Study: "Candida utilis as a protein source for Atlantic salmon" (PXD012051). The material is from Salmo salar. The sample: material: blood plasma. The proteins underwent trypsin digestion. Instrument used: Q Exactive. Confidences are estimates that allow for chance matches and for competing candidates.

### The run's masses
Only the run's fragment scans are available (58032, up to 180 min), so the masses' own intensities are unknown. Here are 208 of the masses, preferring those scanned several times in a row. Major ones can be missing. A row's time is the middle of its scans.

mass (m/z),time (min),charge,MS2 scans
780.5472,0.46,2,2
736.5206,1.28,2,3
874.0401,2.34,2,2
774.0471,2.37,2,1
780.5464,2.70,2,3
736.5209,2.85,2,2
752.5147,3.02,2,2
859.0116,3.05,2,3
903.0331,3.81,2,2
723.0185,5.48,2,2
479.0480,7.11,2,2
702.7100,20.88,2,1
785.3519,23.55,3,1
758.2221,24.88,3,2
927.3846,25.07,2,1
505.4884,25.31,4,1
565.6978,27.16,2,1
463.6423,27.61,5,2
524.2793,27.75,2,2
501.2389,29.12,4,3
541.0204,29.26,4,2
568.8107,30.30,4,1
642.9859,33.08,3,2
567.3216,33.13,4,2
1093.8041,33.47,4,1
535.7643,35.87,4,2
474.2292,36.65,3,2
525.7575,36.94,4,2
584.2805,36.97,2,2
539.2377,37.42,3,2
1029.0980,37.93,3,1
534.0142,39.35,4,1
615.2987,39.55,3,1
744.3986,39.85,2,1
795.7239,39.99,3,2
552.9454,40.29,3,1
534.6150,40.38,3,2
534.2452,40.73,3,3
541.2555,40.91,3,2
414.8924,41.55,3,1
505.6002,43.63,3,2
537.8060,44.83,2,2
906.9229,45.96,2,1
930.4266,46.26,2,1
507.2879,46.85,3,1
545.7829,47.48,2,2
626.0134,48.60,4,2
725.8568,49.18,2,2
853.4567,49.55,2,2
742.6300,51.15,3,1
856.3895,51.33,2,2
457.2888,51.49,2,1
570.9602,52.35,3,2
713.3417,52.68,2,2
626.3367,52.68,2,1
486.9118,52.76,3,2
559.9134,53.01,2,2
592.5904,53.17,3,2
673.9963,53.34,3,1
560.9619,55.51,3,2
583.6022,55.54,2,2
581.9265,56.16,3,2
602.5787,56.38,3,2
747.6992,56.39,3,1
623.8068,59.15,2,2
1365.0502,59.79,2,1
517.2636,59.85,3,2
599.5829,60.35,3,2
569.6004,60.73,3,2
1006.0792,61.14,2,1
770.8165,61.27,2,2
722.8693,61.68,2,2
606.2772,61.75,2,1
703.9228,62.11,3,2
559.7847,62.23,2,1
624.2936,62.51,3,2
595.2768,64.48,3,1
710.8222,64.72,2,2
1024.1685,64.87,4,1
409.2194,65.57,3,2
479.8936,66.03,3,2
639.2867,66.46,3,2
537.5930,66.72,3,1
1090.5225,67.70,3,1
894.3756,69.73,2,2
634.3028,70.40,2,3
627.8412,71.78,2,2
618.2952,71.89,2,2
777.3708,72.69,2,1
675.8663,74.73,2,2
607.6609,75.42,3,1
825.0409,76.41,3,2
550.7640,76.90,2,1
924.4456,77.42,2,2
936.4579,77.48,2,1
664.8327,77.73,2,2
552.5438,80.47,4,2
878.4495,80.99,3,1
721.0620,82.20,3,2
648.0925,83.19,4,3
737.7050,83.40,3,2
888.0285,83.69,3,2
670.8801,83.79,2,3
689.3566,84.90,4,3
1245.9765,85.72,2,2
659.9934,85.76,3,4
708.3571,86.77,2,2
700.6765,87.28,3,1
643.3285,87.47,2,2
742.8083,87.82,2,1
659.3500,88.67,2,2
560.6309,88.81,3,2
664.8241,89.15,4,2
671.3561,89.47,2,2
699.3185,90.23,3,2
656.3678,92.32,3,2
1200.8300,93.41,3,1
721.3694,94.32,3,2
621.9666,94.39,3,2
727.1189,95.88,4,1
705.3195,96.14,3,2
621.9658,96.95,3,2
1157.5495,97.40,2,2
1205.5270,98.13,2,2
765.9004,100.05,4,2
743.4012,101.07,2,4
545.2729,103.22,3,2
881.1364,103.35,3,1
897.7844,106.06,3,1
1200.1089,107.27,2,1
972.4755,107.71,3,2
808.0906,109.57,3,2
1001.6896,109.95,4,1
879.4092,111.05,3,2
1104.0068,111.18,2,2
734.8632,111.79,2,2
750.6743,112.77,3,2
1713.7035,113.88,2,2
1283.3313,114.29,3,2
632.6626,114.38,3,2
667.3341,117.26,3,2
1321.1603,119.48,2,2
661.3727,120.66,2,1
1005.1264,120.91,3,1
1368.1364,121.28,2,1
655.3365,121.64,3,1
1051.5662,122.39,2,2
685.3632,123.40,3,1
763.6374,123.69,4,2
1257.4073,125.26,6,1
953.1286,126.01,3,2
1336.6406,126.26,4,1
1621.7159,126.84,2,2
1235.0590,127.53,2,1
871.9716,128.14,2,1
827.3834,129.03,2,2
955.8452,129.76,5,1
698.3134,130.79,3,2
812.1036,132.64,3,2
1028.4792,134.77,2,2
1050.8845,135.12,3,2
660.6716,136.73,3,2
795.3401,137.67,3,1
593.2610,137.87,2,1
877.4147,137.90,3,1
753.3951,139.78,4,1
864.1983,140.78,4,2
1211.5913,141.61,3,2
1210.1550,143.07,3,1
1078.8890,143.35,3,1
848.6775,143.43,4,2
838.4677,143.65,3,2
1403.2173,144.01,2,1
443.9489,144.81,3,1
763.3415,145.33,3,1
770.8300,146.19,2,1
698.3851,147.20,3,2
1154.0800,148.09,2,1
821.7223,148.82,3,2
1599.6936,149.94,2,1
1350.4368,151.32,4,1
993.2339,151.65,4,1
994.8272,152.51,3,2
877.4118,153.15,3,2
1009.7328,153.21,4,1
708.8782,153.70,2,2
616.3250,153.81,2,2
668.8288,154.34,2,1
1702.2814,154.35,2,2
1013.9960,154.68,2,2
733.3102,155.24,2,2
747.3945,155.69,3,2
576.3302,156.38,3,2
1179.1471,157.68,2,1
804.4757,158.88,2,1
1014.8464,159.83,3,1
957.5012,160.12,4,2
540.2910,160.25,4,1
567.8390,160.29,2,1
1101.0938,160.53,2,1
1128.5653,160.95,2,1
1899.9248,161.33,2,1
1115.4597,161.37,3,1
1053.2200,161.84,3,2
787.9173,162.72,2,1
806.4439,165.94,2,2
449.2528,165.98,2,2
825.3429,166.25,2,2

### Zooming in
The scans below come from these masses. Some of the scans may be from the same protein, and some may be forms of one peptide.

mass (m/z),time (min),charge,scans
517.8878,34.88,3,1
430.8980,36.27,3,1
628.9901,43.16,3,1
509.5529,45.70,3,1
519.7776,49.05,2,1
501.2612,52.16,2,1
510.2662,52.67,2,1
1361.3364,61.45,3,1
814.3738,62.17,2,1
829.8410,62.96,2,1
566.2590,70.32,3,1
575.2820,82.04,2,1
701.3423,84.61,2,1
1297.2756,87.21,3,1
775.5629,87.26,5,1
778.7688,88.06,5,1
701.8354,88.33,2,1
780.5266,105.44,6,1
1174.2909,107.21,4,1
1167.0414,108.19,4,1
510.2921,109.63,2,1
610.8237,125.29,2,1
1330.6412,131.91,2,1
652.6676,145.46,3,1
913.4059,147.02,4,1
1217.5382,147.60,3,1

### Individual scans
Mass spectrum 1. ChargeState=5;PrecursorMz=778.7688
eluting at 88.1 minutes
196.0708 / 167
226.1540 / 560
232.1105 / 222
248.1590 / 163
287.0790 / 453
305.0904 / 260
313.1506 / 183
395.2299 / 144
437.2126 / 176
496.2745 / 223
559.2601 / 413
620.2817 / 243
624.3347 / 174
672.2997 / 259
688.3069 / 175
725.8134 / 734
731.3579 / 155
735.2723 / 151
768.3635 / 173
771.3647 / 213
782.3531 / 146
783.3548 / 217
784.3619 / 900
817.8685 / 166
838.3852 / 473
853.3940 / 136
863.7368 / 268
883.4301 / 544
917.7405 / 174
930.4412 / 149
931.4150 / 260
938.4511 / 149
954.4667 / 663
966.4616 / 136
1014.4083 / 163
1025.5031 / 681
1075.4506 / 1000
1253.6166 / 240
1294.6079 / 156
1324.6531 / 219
Proposed peptide: GSC(+57.02)VEAM(+15.99)KPDPKPDGLSEHYDVHADIAAVC(+57.02)QTFTK 0.60; GSC(+57.02)VEAMKPDPKPDGLSEH(+15.99)YDVHADIAAVC(+57.02)QTFTK 0.15; GSC(+57.02)VEAMKPDP(+15.99)KPDGLSEHYDVHADIAAVC(+57.02)QTFTK 0.05; GSC(+57.02)VEAMKPDPKP(+15.99)DGLSEHYDVHADIAAVC(+57.02)QTFTK 0.05
Source protein: Albumin 2 (alb2, Q03156)
Peak labels (best match):
248.16 → y2
287.08 → b3-18
305.09 → b3
395.23 → y3
437.21 → internal HADI
496.27 → y4
624.33 → y5
731.36 → y13(2+)
784.36 → y6
883.43 → y7
954.47 → y8
1025.50 → y9
1253.62 → y11
1324.65 → y12

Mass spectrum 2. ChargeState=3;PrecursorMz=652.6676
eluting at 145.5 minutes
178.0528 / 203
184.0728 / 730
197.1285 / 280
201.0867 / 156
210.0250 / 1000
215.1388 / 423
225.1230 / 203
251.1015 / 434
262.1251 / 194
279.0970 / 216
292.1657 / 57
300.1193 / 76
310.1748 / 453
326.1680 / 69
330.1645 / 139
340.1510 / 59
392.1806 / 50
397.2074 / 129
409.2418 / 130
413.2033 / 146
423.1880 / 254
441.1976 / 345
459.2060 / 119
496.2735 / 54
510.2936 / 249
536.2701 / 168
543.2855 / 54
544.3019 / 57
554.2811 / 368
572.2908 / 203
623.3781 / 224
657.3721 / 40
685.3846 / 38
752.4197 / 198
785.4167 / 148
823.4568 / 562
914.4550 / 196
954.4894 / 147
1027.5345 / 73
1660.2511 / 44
Proposed peptide: ELDTLITDTMAELTVYK 0.99
Source protein: Apolipoprotein Eb (apoeb, A0A1S3N6Y0)
Peak labels:
201.09 → internal AE
215.14 → a2
225.12 → b2-18
292.17 → y2-18
310.17 → y2
330.16 → a3
340.15 → b3-18
409.24 → y3
441.20 → b4-18
459.21 → b4
510.29 → y4
554.28 → b5-18
572.29 → b5
623.38 → y5
685.38 → b6
752.42 → y6
823.46 → y7
954.49 → y8

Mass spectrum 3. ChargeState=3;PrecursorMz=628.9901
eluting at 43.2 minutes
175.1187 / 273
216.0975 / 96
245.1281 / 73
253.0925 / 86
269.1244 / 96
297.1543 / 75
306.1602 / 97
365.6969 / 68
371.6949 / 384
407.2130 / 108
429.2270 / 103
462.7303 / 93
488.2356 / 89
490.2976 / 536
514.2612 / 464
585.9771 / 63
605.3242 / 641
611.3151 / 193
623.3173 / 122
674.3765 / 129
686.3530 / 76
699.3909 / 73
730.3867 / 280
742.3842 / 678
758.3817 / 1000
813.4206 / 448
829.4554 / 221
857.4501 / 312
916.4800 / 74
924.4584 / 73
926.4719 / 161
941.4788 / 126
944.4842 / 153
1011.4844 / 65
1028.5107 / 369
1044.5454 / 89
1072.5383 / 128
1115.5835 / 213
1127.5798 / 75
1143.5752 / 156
Proposed peptide: ERVEPFVSQAHDTTIR 0.99
Source protein: Apolipoprotein Eb (apoeb, A0A1S3N6Y0)
Peak labels:
175.12 → y1
216.10 → internal SQ
245.13 → internal PF
253.09 → internal HD
269.12 → b2-17
297.15 → b5-18(2+)
306.16 → b5(2+)
371.69 → y6(2+)
407.21 → y7(2+)
429.23 → b7(2+)
462.73 → y8-17(2+)
490.30 → y4
514.26 → b4
585.98 → y15(3+)
605.32 → y5
611.32 → b5
623.32 → precursor-17(3+)
686.35 → y12(2+)
730.39 → a6
742.38 → y6
758.38 → b6
813.42 → y7
829.46 → a7
857.45 → b7
924.46 → y8-17
926.47 → b8-18
941.48 → y8
944.48 → b8
1011.48 → y9-17
1028.51 → y9
1044.55 → a9
1072.54 → b9
1115.58 → a10
1127.58 → y10
1143.58 → b10

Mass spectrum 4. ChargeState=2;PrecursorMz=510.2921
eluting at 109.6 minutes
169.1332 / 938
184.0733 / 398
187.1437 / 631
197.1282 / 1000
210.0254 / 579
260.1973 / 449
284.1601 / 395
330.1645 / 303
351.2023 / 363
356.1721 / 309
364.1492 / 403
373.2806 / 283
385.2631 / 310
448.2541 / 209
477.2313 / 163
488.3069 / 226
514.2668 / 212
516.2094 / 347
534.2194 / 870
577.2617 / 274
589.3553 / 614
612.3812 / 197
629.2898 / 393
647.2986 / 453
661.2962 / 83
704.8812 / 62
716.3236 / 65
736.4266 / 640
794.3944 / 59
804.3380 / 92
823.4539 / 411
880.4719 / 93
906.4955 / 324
Proposed peptide: (+26.02)-LGSFTDLLK 0.85
Source protein: Apolipoprotein Eb (apoeb, A0A1S3N6Y0)
Peak labels:
169.13 → a2
197.13 → b2
260.20 → y2
284.16 → b3
330.16 → internal TDL
364.15 → internal FTD
373.28 → y3
477.23 → internal FTDL
488.31 → y4
514.27 → b5-18
589.36 → y5
629.29 → b6-18
647.30 → b6
736.43 → y6
823.45 → y7
880.47 → y8

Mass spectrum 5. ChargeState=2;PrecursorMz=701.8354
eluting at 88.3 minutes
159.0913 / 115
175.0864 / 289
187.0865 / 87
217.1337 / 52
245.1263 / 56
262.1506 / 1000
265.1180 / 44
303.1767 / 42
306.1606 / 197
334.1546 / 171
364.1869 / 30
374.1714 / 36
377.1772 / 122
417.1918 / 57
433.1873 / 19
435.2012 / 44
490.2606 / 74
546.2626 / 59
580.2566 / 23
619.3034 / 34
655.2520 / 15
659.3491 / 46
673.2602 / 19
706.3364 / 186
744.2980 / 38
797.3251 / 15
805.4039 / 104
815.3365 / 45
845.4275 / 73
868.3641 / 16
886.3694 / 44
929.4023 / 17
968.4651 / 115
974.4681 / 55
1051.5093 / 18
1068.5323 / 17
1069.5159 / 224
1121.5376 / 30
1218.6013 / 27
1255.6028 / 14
Proposed peptide: FWTYVSEIN(+0.98)SR 0.99
Source protein: Apolipoprotein Eb (apoeb, A0A1S3N6Y0)
Peak labels:
159.09 → Imm-W
245.13 → y2-17
262.15 → y2
265.12 → internal TY
306.16 → a2
334.15 → b2
364.19 → internal TYV
377.18 → y3
417.19 → b3-18
435.20 → b3
490.26 → y4
580.26 → b4-18
619.30 → y5
706.34 → y6
805.40 → y7
968.47 → y8
1051.51 → y9-18
1069.52 → y9
1255.60 → y10

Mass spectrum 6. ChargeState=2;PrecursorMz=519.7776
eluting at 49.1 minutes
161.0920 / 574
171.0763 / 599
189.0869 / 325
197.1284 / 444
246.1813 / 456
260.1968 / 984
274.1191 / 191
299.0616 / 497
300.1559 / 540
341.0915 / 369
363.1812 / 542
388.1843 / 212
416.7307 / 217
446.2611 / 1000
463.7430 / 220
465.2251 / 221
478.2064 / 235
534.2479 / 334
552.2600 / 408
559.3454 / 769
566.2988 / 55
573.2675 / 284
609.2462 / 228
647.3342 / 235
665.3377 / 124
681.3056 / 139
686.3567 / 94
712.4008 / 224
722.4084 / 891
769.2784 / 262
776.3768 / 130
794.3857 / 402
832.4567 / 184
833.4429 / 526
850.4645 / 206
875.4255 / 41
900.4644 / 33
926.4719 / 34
Proposed peptide: STQYLGELK 0.99
Source protein: a variant or close relative of Apolipoprotein Eb (apoeb, A0A1S3N6Y0)
Peak labels:
161.09 → a2
171.08 → b2-18
189.09 → b2
260.20 → y2
300.16 → internal LGE
416.73 → y7-18(2+)
446.26 → y4
559.35 → y5
722.41 → y6
832.46 → y7-18
833.44 → y7-17
850.46 → y7

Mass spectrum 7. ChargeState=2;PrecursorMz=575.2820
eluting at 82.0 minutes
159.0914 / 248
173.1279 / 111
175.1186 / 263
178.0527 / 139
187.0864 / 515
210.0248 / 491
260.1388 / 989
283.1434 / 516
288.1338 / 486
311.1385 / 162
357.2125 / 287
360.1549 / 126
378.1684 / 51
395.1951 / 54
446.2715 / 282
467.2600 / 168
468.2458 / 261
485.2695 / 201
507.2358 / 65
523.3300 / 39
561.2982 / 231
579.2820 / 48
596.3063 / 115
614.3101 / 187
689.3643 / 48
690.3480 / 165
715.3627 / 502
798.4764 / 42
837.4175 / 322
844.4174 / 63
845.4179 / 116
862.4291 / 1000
Proposed peptide: TWFTEQLD(-18.01)K 0.85
Source protein: Apolipoprotein C-I (apoc1, A0A1S3N6L4)
Peak labels:
159.09 → Imm-W
260.14 → a2
288.13 → b2
357.21 → y3
360.15 → internal FTE-18
378.17 → internal FTE
467.26 → y4-18
468.25 → y4-17
485.27 → y4
596.31 → y5-18
614.31 → y5
715.36 → y6
844.42 → y7-18
862.43 → y7

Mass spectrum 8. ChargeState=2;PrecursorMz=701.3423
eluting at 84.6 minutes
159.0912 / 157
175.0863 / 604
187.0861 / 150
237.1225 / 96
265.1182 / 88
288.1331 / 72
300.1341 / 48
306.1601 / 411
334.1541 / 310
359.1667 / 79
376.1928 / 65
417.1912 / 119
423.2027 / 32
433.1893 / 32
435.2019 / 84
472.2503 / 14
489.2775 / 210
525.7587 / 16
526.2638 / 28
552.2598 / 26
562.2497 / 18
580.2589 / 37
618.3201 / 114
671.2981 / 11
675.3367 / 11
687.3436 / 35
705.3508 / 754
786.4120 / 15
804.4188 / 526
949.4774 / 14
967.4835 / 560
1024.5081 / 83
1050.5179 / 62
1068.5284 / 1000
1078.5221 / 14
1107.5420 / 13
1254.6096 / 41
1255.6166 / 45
Compared with scan 5, the neutral mass is about 0.99 Da lighter. Shared peaks include that scan's b2 and b3. Moved by the same mass: scan 5's y3 to 376.19, y4 to 489.28, y5 to 618.32, y6 to 705.35, y7 to 804.42.
Proposed peptide: FWTYVSEINSR 0.99
Source protein: Apolipoprotein Eb (apoeb, A0A1S3N6Y0)
Peak labels:
159.09 → Imm-W
237.12 → internal TY-28
265.12 → internal TY
288.13 → internal WT
306.16 → a2
334.15 → b2
359.17 → y3-17
376.19 → y3
417.19 → b3-18
435.20 → b3
472.25 → y4-17
489.28 → y4
525.76 → y9-18(2+)
580.26 → b4-18
618.32 → y5
687.34 → y6-18
705.35 → y6
786.41 → y7-18
804.42 → y7
949.48 → y8-18
967.48 → y8
1050.52 → y9-18
1068.53 → y9
1254.61 → y10
1255.62 → y10 isotope

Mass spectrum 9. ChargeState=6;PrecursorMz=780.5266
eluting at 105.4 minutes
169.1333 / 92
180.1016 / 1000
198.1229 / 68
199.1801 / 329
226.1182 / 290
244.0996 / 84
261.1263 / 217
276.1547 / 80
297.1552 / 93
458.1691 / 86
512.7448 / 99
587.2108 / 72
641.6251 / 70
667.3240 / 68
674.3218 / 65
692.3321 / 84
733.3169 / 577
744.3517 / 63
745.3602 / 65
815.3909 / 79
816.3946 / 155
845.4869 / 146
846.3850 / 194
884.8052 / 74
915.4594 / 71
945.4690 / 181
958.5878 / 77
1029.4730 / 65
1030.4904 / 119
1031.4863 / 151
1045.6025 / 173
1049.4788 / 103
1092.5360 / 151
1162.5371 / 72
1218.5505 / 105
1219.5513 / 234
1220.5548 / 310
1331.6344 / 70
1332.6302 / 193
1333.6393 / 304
Proposed peptide: IM(+15.99)PQASFDQLHMVSETVHDVLHAC(+57.02)C(+57.02)KDEPGHFVLPC(+57.02)AEEK 0.60
Source protein: Albumin 2 (alb2, Q03156), if the peptide is right
Peak labels:
261.13 → b2
276.15 → y2
692.33 → y12(2+)
733.32 → y6
945.47 → y8
1092.54 → y9

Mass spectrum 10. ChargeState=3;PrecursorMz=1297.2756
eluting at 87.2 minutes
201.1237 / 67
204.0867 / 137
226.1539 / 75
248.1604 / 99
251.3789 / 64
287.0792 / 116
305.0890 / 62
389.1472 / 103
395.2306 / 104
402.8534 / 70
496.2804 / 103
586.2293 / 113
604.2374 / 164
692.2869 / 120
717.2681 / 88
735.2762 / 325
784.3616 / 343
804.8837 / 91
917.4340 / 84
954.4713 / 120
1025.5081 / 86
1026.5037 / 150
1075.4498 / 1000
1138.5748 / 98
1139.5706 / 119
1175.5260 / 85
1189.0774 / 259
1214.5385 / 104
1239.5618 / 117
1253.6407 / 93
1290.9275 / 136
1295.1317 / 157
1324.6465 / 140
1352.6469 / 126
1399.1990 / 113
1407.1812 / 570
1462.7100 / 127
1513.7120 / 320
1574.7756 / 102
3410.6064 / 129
Proposed peptide: GSC(+57.02)VEAMKPDPKPDGLSEH(+15.99)YDVHADIAAVC(+57.02)QTFTK 0.30; GSC(+57.02)VEAMKPDPKPDGLSEHYDVH(+15.99)ADIAAVC(+57.02)QTFTK 0.30; GSC(+57.02)VEAMKPDP(+15.99)KPDGLSEHYDVHADIAAVC(+57.02)QTFTK 0.15; GSC(+57.02)VEAMKPDPKP(+15.99)DGLSEHYDVHADIAAVC(+57.02)QTFTK 0.15
Source protein: Albumin 2 (alb2, Q03156)
Peak labels (best match):
201.12 → internal LS
226.15 → internal KP
248.16 → y2
287.08 → b3-18
305.09 → b3
389.15 → internal C(+57.02)VE
395.23 → y3
496.28 → y4
586.23 → b6-18
604.24 → b6
717.27 → b7-18
735.28 → b7
784.36 → y6
954.47 → y8
1025.51 → y9
1075.45 → b10
1138.57 → y10
1139.57 → y10 isotope
1253.64 → y11
1324.65 → y12

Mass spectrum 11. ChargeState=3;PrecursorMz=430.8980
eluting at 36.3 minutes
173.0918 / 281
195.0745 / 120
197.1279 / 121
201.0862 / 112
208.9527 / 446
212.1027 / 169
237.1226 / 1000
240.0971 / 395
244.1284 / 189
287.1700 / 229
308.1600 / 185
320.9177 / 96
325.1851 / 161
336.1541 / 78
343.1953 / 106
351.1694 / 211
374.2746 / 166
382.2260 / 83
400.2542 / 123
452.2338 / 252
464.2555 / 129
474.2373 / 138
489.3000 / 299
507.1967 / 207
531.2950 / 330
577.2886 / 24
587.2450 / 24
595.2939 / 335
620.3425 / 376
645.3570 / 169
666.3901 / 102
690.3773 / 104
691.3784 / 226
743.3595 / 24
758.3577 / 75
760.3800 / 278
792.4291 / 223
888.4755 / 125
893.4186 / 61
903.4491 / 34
Proposed peptide: EQLQTAMDKVK 0.90
Source protein: Apolipoprotein Eb (apoeb, A0A1S3N6Y0)
Peak labels:
240.10 → b2-18
343.20 → a3
374.27 → y3
452.23 → y8-17(2+)
474.24 → internal MDKV
489.30 → y4
620.34 → y5
691.38 → y6
792.43 → y7
903.45 → y8-17

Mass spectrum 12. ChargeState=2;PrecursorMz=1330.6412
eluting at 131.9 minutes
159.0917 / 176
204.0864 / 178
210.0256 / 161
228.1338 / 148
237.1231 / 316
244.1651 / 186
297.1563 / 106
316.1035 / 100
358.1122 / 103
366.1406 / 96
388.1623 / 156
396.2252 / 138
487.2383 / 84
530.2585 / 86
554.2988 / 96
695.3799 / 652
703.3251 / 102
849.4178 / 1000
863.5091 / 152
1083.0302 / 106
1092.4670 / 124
Proposed peptide: VQC(+57.02)VFDVSDMVTNDDAPLVYFPK selected as M+1 0.85; VQC(+57.02)VFDVSDMVTN(+0.98)DDAPLVYFPK 0.05
Source protein: Olfactomedin-like protein 3A (olfml3b, A0A1S3LAK8)
Peak labels (best match):
228.13 → b2
244.17 → y2
388.16 → b3
487.24 → b4
554.30 → y4
863.51 → y7

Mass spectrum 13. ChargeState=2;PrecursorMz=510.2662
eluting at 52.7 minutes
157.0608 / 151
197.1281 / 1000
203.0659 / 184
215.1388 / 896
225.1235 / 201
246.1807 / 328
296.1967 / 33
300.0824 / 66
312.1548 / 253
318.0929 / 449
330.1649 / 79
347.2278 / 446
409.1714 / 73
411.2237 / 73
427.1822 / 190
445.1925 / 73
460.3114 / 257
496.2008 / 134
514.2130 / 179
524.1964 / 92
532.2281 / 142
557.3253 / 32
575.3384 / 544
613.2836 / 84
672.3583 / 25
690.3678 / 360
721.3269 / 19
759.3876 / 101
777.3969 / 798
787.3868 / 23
Proposed peptide: ELSDDLTVK 0.99
Source protein: Apolipoprotein C-I (apoc1, A0A1S3N6L4)
Peak labels:
203.07 → internal SD
215.14 → a2
225.12 → b2-18
246.18 → y2
300.08 → internal SDD-18
312.15 → b3-18
318.09 → internal SDD
330.16 → b3
347.23 → y3
427.18 → b4-18
445.19 → b4
460.31 → y4
557.33 → y5-18
575.34 → y5
672.36 → y6-18
690.37 → y6
759.39 → y7-18
777.40 → y7

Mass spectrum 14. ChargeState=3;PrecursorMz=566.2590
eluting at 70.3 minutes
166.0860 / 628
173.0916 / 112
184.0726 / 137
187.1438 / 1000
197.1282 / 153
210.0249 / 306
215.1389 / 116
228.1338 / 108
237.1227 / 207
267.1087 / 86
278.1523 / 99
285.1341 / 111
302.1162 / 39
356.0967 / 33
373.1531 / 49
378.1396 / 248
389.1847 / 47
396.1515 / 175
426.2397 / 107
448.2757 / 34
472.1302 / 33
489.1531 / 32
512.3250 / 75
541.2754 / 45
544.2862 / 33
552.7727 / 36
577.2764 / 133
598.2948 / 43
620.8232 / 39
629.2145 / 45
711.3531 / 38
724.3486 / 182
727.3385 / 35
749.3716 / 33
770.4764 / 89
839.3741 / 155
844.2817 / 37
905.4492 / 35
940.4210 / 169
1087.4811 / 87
Proposed peptide: TIEEHFTN(+0.98)FGNQMK 0.99
Source protein: Apolipoprotein C-I (apoc1, A0A1S3N6L4)
Peak labels:
187.14 → a2
197.13 → b2-18
215.14 → b2
267.11 → internal EH
278.15 → y2
285.13 → internal HF
378.14 → internal EEH-18
389.18 → y3-17
396.15 → internal EEH
577.28 → y5
724.35 → y6
839.37 → y7
940.42 → y8
1087.48 → y9

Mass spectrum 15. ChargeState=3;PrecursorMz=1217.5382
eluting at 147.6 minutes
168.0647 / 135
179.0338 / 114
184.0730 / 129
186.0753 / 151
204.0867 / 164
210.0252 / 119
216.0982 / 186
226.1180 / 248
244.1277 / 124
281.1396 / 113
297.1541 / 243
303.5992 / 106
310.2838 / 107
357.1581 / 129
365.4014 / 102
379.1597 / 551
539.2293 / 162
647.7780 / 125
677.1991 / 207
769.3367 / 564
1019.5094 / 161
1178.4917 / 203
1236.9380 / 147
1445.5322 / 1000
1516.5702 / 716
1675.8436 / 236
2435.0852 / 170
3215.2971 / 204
Proposed peptide: MPQASFQEMAGMVDKIVATVAPC(+57.02)C(+57.02)SGDMVTC(+57.02)MK 0.60
Source protein: Albumin 2 (alb2, Q03156), if the peptide is right
Peak labels:
226.12 → internal PQ
244.13 → internal DK
297.15 → internal PQA
357.16 → b3
539.23 → y4
677.20 → internal PC(+57.02)C(+57.02)SGD
769.34 → y6
1178.49 → b11
1445.53 → y12
1516.57 → y13

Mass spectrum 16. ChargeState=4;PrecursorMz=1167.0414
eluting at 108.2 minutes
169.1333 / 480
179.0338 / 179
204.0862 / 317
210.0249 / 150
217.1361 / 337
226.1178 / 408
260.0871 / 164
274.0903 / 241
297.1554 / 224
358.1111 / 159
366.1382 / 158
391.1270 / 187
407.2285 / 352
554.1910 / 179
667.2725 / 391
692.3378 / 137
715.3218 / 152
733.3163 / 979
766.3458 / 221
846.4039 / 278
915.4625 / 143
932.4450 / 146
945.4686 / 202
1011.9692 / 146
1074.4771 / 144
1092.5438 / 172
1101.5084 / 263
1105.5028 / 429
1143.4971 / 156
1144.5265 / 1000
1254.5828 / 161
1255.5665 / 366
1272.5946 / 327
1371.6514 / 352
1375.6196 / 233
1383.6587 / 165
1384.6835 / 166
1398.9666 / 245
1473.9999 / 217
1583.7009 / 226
Proposed peptide: IMPQASFDQLHMVSETVHDVLHAC(+57.02)C(+57.02)KDEPGHFVLPC(+57.02)AEEK selected as M+3 0.55
Source protein: Albumin 2 (alb2, Q03156), if the peptide is right
Peak labels:
217.14 → a2
297.16 → internal PQA
692.34 → y12(2+)
733.32 → y6
846.40 → y7
945.47 → y8
1092.54 → y9
1383.66 → y12

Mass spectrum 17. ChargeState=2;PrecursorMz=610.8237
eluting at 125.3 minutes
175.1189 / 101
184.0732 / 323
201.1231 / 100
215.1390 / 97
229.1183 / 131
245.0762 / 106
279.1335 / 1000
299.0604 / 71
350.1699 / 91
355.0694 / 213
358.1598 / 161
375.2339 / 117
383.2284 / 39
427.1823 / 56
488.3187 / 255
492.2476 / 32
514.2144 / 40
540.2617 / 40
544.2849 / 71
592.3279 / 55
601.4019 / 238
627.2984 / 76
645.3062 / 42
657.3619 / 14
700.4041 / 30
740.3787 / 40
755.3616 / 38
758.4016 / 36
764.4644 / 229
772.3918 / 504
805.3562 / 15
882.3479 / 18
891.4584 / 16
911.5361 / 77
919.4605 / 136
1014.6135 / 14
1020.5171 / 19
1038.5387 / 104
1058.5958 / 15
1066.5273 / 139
Proposed peptide: IDELSSLIAPY 0.99
Source protein: Apolipoprotein Eb (apoeb, A0A1S3N6Y0)
Peak labels:
201.12 → a2
229.12 → b2
279.13 → y2
350.17 → y3
358.16 → b3
540.26 → b5-18
627.30 → b6-18
645.31 → b6
740.38 → b7-18

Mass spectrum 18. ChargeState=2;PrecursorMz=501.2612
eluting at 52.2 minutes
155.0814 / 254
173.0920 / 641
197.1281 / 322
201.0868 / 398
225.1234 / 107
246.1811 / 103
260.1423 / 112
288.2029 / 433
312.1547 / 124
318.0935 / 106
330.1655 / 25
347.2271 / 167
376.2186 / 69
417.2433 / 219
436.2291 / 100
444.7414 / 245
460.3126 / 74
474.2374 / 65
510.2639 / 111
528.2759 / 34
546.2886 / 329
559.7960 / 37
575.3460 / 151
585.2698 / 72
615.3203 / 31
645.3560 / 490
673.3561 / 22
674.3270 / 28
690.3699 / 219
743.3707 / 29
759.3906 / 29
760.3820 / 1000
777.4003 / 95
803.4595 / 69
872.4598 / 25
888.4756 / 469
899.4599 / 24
Proposed peptide: E(-18.01)LSDDLTVK 0.35
Source protein: Apolipoprotein C-I (apoc1, A0A1S3N6L4), if the peptide is right
Peak labels:
197.13 → a2
225.12 → b2
246.18 → y2
312.15 → b3
318.09 → internal SDD
330.17 → internal DLT
347.23 → y3
460.31 → y4
575.35 → y5
690.37 → y6
759.39 → y7-18
760.38 → y7-17
777.40 → y7

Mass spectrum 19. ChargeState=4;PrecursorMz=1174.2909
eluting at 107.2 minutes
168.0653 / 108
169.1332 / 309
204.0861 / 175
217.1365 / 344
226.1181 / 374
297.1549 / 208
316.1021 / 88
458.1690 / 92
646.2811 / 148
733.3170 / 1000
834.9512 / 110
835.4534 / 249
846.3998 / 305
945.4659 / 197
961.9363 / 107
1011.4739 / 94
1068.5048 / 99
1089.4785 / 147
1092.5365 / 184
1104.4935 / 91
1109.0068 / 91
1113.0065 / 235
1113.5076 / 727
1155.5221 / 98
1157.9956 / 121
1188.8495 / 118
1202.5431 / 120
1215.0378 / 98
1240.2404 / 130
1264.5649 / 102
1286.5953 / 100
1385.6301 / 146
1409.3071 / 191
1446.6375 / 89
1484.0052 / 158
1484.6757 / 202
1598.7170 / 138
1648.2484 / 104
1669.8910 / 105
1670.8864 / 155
Proposed peptide: IMPQASFDQLHMVSETVHDVLHAC(+57.02)C(+57.02)KDEQGHFVLPC(+57.02)AEEK selected as M+1 0.60
Source protein: Albumin 1 (alb1, P21848), if the peptide is right
Peak labels:
217.14 → a2
297.15 → internal PQA
458.17 → internal PC(+57.02)AE
646.28 → internal PQASFD
733.32 → y6
846.40 → y7
945.47 → y8
1089.48 → y18(2+)
1092.54 → y9
1113.01 → y38(4+)
1155.52 → b30(3+)
1158.00 → y19(2+)
1286.60 → y11

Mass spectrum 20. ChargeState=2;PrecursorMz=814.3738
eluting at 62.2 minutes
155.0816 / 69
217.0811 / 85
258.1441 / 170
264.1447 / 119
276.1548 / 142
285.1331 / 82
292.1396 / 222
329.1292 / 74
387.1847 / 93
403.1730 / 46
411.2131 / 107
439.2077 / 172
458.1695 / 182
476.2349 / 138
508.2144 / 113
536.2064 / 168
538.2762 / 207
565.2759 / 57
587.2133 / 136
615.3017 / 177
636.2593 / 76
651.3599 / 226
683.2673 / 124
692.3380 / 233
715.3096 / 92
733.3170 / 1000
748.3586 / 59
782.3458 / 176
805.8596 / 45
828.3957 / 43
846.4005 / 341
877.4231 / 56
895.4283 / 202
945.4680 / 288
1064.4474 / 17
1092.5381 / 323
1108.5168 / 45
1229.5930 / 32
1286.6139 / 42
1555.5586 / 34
Proposed peptide: DEPGHFVLPC(+57.02)AEEK 0.99
Source protein: Albumin 2 (alb2, Q03156)
Peak labels:
155.08 → internal PG
217.08 → a2
258.14 → y2-18
276.15 → y2
285.13 → internal HF
292.14 → internal PGH
329.13 → internal PC(+57.02)A
387.18 → y3-18
439.21 → b8-18(2+)
458.17 → internal PC(+57.02)AE
476.23 → y4
508.21 → a5
536.21 → b5
538.28 → internal PGHFV
587.21 → internal PC(+57.02)AEE
615.30 → y10(2+)
636.26 → y5
651.36 → internal PGHFVL
692.34 → y12(2+)
715.31 → y6-18
733.32 → y6
782.35 → b7
805.86 → precursor-17(2+)
828.40 → y7-18
846.40 → y7
877.42 → b8-18
895.43 → b8
945.47 → y8
1092.54 → y9
1229.59 → y10
1286.61 → y11

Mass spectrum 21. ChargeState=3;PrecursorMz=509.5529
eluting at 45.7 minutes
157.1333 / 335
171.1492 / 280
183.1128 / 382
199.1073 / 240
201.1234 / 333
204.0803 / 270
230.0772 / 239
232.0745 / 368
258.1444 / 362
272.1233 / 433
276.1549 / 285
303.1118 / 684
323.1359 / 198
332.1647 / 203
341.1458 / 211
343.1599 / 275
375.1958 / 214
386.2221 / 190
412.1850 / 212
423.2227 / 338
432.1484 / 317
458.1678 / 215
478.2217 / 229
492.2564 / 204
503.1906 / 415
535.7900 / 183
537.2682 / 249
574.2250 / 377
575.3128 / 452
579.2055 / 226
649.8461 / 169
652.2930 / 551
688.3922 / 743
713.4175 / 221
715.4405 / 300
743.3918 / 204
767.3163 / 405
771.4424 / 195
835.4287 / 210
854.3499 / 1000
Proposed peptide: C(+57.02)AAEAAVSDDNFEK 0.99
Source protein: Albumin 2 (alb2, Q03156)
Peak labels:
204.08 → a2
230.08 → internal DN
232.07 → b2
258.14 → y2-18
272.12 → internal AAE
276.15 → y2
303.11 → b3
343.16 → internal AAEA
423.22 → y3
503.19 → b5
537.27 → y4
574.23 → b6
652.29 → y5
767.32 → y6
854.35 → y7

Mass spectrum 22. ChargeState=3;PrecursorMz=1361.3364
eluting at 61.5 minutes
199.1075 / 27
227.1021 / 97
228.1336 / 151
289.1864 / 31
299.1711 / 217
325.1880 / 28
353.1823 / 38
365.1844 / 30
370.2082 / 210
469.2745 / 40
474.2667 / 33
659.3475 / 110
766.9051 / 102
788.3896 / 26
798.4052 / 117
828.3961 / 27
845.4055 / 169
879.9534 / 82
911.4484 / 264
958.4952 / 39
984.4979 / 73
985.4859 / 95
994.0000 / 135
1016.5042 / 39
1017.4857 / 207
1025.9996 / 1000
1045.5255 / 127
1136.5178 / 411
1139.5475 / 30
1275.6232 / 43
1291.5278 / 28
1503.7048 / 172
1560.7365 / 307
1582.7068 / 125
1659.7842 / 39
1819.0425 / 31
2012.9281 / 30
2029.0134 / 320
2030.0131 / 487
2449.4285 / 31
Proposed peptide: none found

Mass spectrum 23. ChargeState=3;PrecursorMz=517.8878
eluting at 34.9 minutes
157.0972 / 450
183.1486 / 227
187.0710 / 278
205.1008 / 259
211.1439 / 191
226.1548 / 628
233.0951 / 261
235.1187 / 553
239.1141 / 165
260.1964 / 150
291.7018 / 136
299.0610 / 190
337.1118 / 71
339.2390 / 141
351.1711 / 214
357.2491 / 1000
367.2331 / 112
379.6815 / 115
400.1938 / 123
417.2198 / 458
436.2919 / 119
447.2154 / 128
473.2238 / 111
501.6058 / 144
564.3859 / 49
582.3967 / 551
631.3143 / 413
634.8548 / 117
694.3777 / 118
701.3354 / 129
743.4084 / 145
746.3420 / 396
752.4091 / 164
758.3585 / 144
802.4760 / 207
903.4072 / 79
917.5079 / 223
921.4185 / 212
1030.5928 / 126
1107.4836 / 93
Proposed peptide: TMMEQNADDVQNR 0.90
Source protein: Apolipoprotein Eb (apoeb, A0A1S3N6Y0)
Peak labels:
205.10 → a2
233.10 → b2
400.19 → y3-17
417.22 → y3
631.31 → y5
746.34 → y6

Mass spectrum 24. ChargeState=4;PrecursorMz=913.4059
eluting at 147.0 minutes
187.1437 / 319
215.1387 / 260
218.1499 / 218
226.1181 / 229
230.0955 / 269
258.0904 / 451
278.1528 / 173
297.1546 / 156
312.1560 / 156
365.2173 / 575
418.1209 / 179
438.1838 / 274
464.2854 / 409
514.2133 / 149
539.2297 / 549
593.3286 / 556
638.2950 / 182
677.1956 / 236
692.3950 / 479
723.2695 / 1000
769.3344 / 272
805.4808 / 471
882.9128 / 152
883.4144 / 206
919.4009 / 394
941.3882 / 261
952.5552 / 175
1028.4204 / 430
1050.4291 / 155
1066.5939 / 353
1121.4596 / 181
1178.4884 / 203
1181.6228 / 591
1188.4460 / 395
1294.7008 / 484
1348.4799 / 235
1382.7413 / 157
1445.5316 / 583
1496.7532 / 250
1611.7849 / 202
Proposed peptide: MPQASFQEMAGMVDKIVATVAPC(+57.02)C(+57.02)SGDMVTC(+57.02)MK 0.90
Source protein: Albumin 2 (alb2, Q03156)
Peak labels:
226.12 → internal PQ
230.10 → internal PC(+57.02)-28
258.09 → internal PC(+57.02)
278.15 → y2
297.15 → internal PQA
418.12 → internal PC(+57.02)C(+57.02)
438.18 → y3
539.23 → y4
638.30 → y5
677.20 → internal PC(+57.02)C(+57.02)SGD
723.27 → y12(2+)
769.33 → y6
882.91 → b16(2+)
883.41 → b16(2+) isotope
919.40 → b8
941.39 → y8
1028.42 → y9
1050.43 → b9
1121.46 → b10
1178.49 → b11
1188.45 → y10
1348.48 → y11
1445.53 → y12

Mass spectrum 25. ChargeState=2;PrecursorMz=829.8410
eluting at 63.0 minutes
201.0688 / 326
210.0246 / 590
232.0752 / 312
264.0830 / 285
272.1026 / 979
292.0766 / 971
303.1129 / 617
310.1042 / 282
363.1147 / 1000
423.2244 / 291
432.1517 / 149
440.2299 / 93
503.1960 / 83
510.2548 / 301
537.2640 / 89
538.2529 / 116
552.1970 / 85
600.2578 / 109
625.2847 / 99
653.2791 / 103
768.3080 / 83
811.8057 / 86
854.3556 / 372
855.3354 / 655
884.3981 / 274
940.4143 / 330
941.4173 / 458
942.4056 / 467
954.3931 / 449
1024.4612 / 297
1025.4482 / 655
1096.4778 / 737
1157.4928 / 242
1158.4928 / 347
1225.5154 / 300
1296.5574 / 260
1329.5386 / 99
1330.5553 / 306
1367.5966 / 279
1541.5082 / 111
Proposed peptide: MC(+57.02)AAEAAVSDDN(+0.98)FEK 0.98
Source protein: Albumin 2 (alb2, Q03156)
Peak labels:
232.08 → internal C(+57.02)A
264.08 → a2
292.08 → b2
303.11 → internal C(+57.02)AA
363.11 → b3
423.22 → y3
432.15 → internal C(+57.02)AAE
538.25 → y4
653.28 → y5
768.31 → y6
855.34 → y7
954.39 → y8
1025.45 → y9
1096.48 → y10
1225.52 → y11
1296.56 → y12
1367.60 → y13

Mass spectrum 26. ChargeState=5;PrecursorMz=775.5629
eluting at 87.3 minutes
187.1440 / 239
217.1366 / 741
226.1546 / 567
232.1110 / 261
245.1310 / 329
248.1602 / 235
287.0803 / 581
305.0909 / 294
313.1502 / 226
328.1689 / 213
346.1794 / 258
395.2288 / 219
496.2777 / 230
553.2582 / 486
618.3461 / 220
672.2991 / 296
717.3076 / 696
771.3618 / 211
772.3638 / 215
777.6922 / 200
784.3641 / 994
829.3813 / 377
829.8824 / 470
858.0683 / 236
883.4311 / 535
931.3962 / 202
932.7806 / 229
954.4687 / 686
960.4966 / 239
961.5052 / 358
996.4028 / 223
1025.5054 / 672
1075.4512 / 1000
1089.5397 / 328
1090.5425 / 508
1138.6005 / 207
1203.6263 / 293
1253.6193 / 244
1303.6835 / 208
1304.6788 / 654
Proposed peptide: GSC(+57.02)VEAMKPDPKPDGLSEHYDVHADIAAVC(+57.02)QTFTK 0.90
Source protein: Albumin 2 (alb2, Q03156)
Peak labels:
226.15 → internal KP
248.16 → y2
287.08 → b3-18
305.09 → b3
395.23 → y3
496.28 → y4
784.36 → y6
883.43 → y7
954.47 → y8
1025.51 → y9
1075.45 → b10
1138.60 → y10
1253.62 → y11

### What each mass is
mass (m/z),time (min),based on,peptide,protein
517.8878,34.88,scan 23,TMMEQNADDVQNR,apoeb
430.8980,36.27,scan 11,EQLQTAMDKVK,apoeb
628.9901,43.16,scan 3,ERVEPFVSQAHDTTIR,apoeb
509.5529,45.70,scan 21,C(+57.02)AAEAAVSDDNFEK,alb2
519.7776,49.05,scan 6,STQYLGELK,a variant or close relative of apoeb
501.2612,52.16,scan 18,E(-18.01)LSDDLTVK (only a guess),"apoc1, if the peptide is right"
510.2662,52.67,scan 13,ELSDDLTVK,apoc1
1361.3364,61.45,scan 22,not assigned,-
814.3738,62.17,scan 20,DEPGHFVLPC(+57.02)AEEK,alb2
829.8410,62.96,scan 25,MC(+57.02)AAEAAVSDDN(+0.98)FEK,alb2
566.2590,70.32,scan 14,TIEEHFTN(+0.98)FGNQMK,apoc1
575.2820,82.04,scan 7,TWFTEQLD(-18.01)K,apoc1
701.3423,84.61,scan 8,FWTYVSEINSR,apoeb
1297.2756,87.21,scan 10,GSC(+57.02)VEAMKPDPKPDGLSEH(+15.99)YDVHADIAAVC(+57.02)QTFTK (site uncertain),alb2
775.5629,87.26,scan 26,GSC(+57.02)VEAMKPDPKPDGLSEHYDVHADIAAVC(+57.02)QTFTK,alb2
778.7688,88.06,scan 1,GSC(+57.02)VEAM(+15.99)KPDPKPDGLSEHYDVHADIAAVC(+57.02)QTFTK (site uncertain),alb2
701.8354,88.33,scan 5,FWTYVSEIN(+0.98)SR,apoeb
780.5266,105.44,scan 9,IM(+15.99)PQASFDQLHMVSETVHDVLHAC(+57.02)C(+57.02)KDEPGHFVLPC(+57.02)AEEK (uncertain),"alb2, if the peptide is right"
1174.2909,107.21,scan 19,IMPQASFDQLHMVSETVHDVLHAC(+57.02)C(+57.02)KDEQGHFVLPC(+57.02)AEEK selected as M+1 (uncertain),"alb1, if the peptide is right"
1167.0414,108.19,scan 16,IMPQASFDQLHMVSETVHDVLHAC(+57.02)C(+57.02)KDEPGHFVLPC(+57.02)AEEK selected as M+3 (uncertain),"alb2, if the peptide is right"
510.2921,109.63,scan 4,(+26.02)-LGSFTDLLK,apoeb
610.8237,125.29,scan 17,IDELSSLIAPY,apoeb
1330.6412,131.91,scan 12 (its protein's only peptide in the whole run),VQC(+57.02)VFDVSDMVTNDDAPLVYFPK selected as M+1,olfml3b (rests on one peptide)
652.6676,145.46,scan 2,ELDTLITDTMAELTVYK,apoeb
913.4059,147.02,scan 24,MPQASFQEMAGMVDKIVATVAPC(+57.02)C(+57.02)SGDMVTC(+57.02)MK,alb2
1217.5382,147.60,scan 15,MPQASFQEMAGMVDKIVATVAPC(+57.02)C(+57.02)SGDMVTC(+57.02)MK (uncertain),"alb2, if the peptide is right"

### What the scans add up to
- Scans 1, 10, 20, 21, 24, 25 and 26: 5 peptides of Albumin 2 (alb2, Q03156). These scans cover residues 241-273, 307-341, 413-427 and 462-475 of its 608 residues. Scans 9, 15 and 16 may belong here too.
- Scans 2, 3, 4, 5, 6, 8, 11, 17 and 23: 8 peptides of Apolipoprotein Eb (apoeb, A0A1S3N6Y0) or of its close relatives.
- Scans 7, 13 and 14: 3 peptides of Apolipoprotein C-I (apoc1, A0A1S3N6L4). These scans cover residues 26-48 and 67-75 of its 87 residues. Scan 18 may belong here too.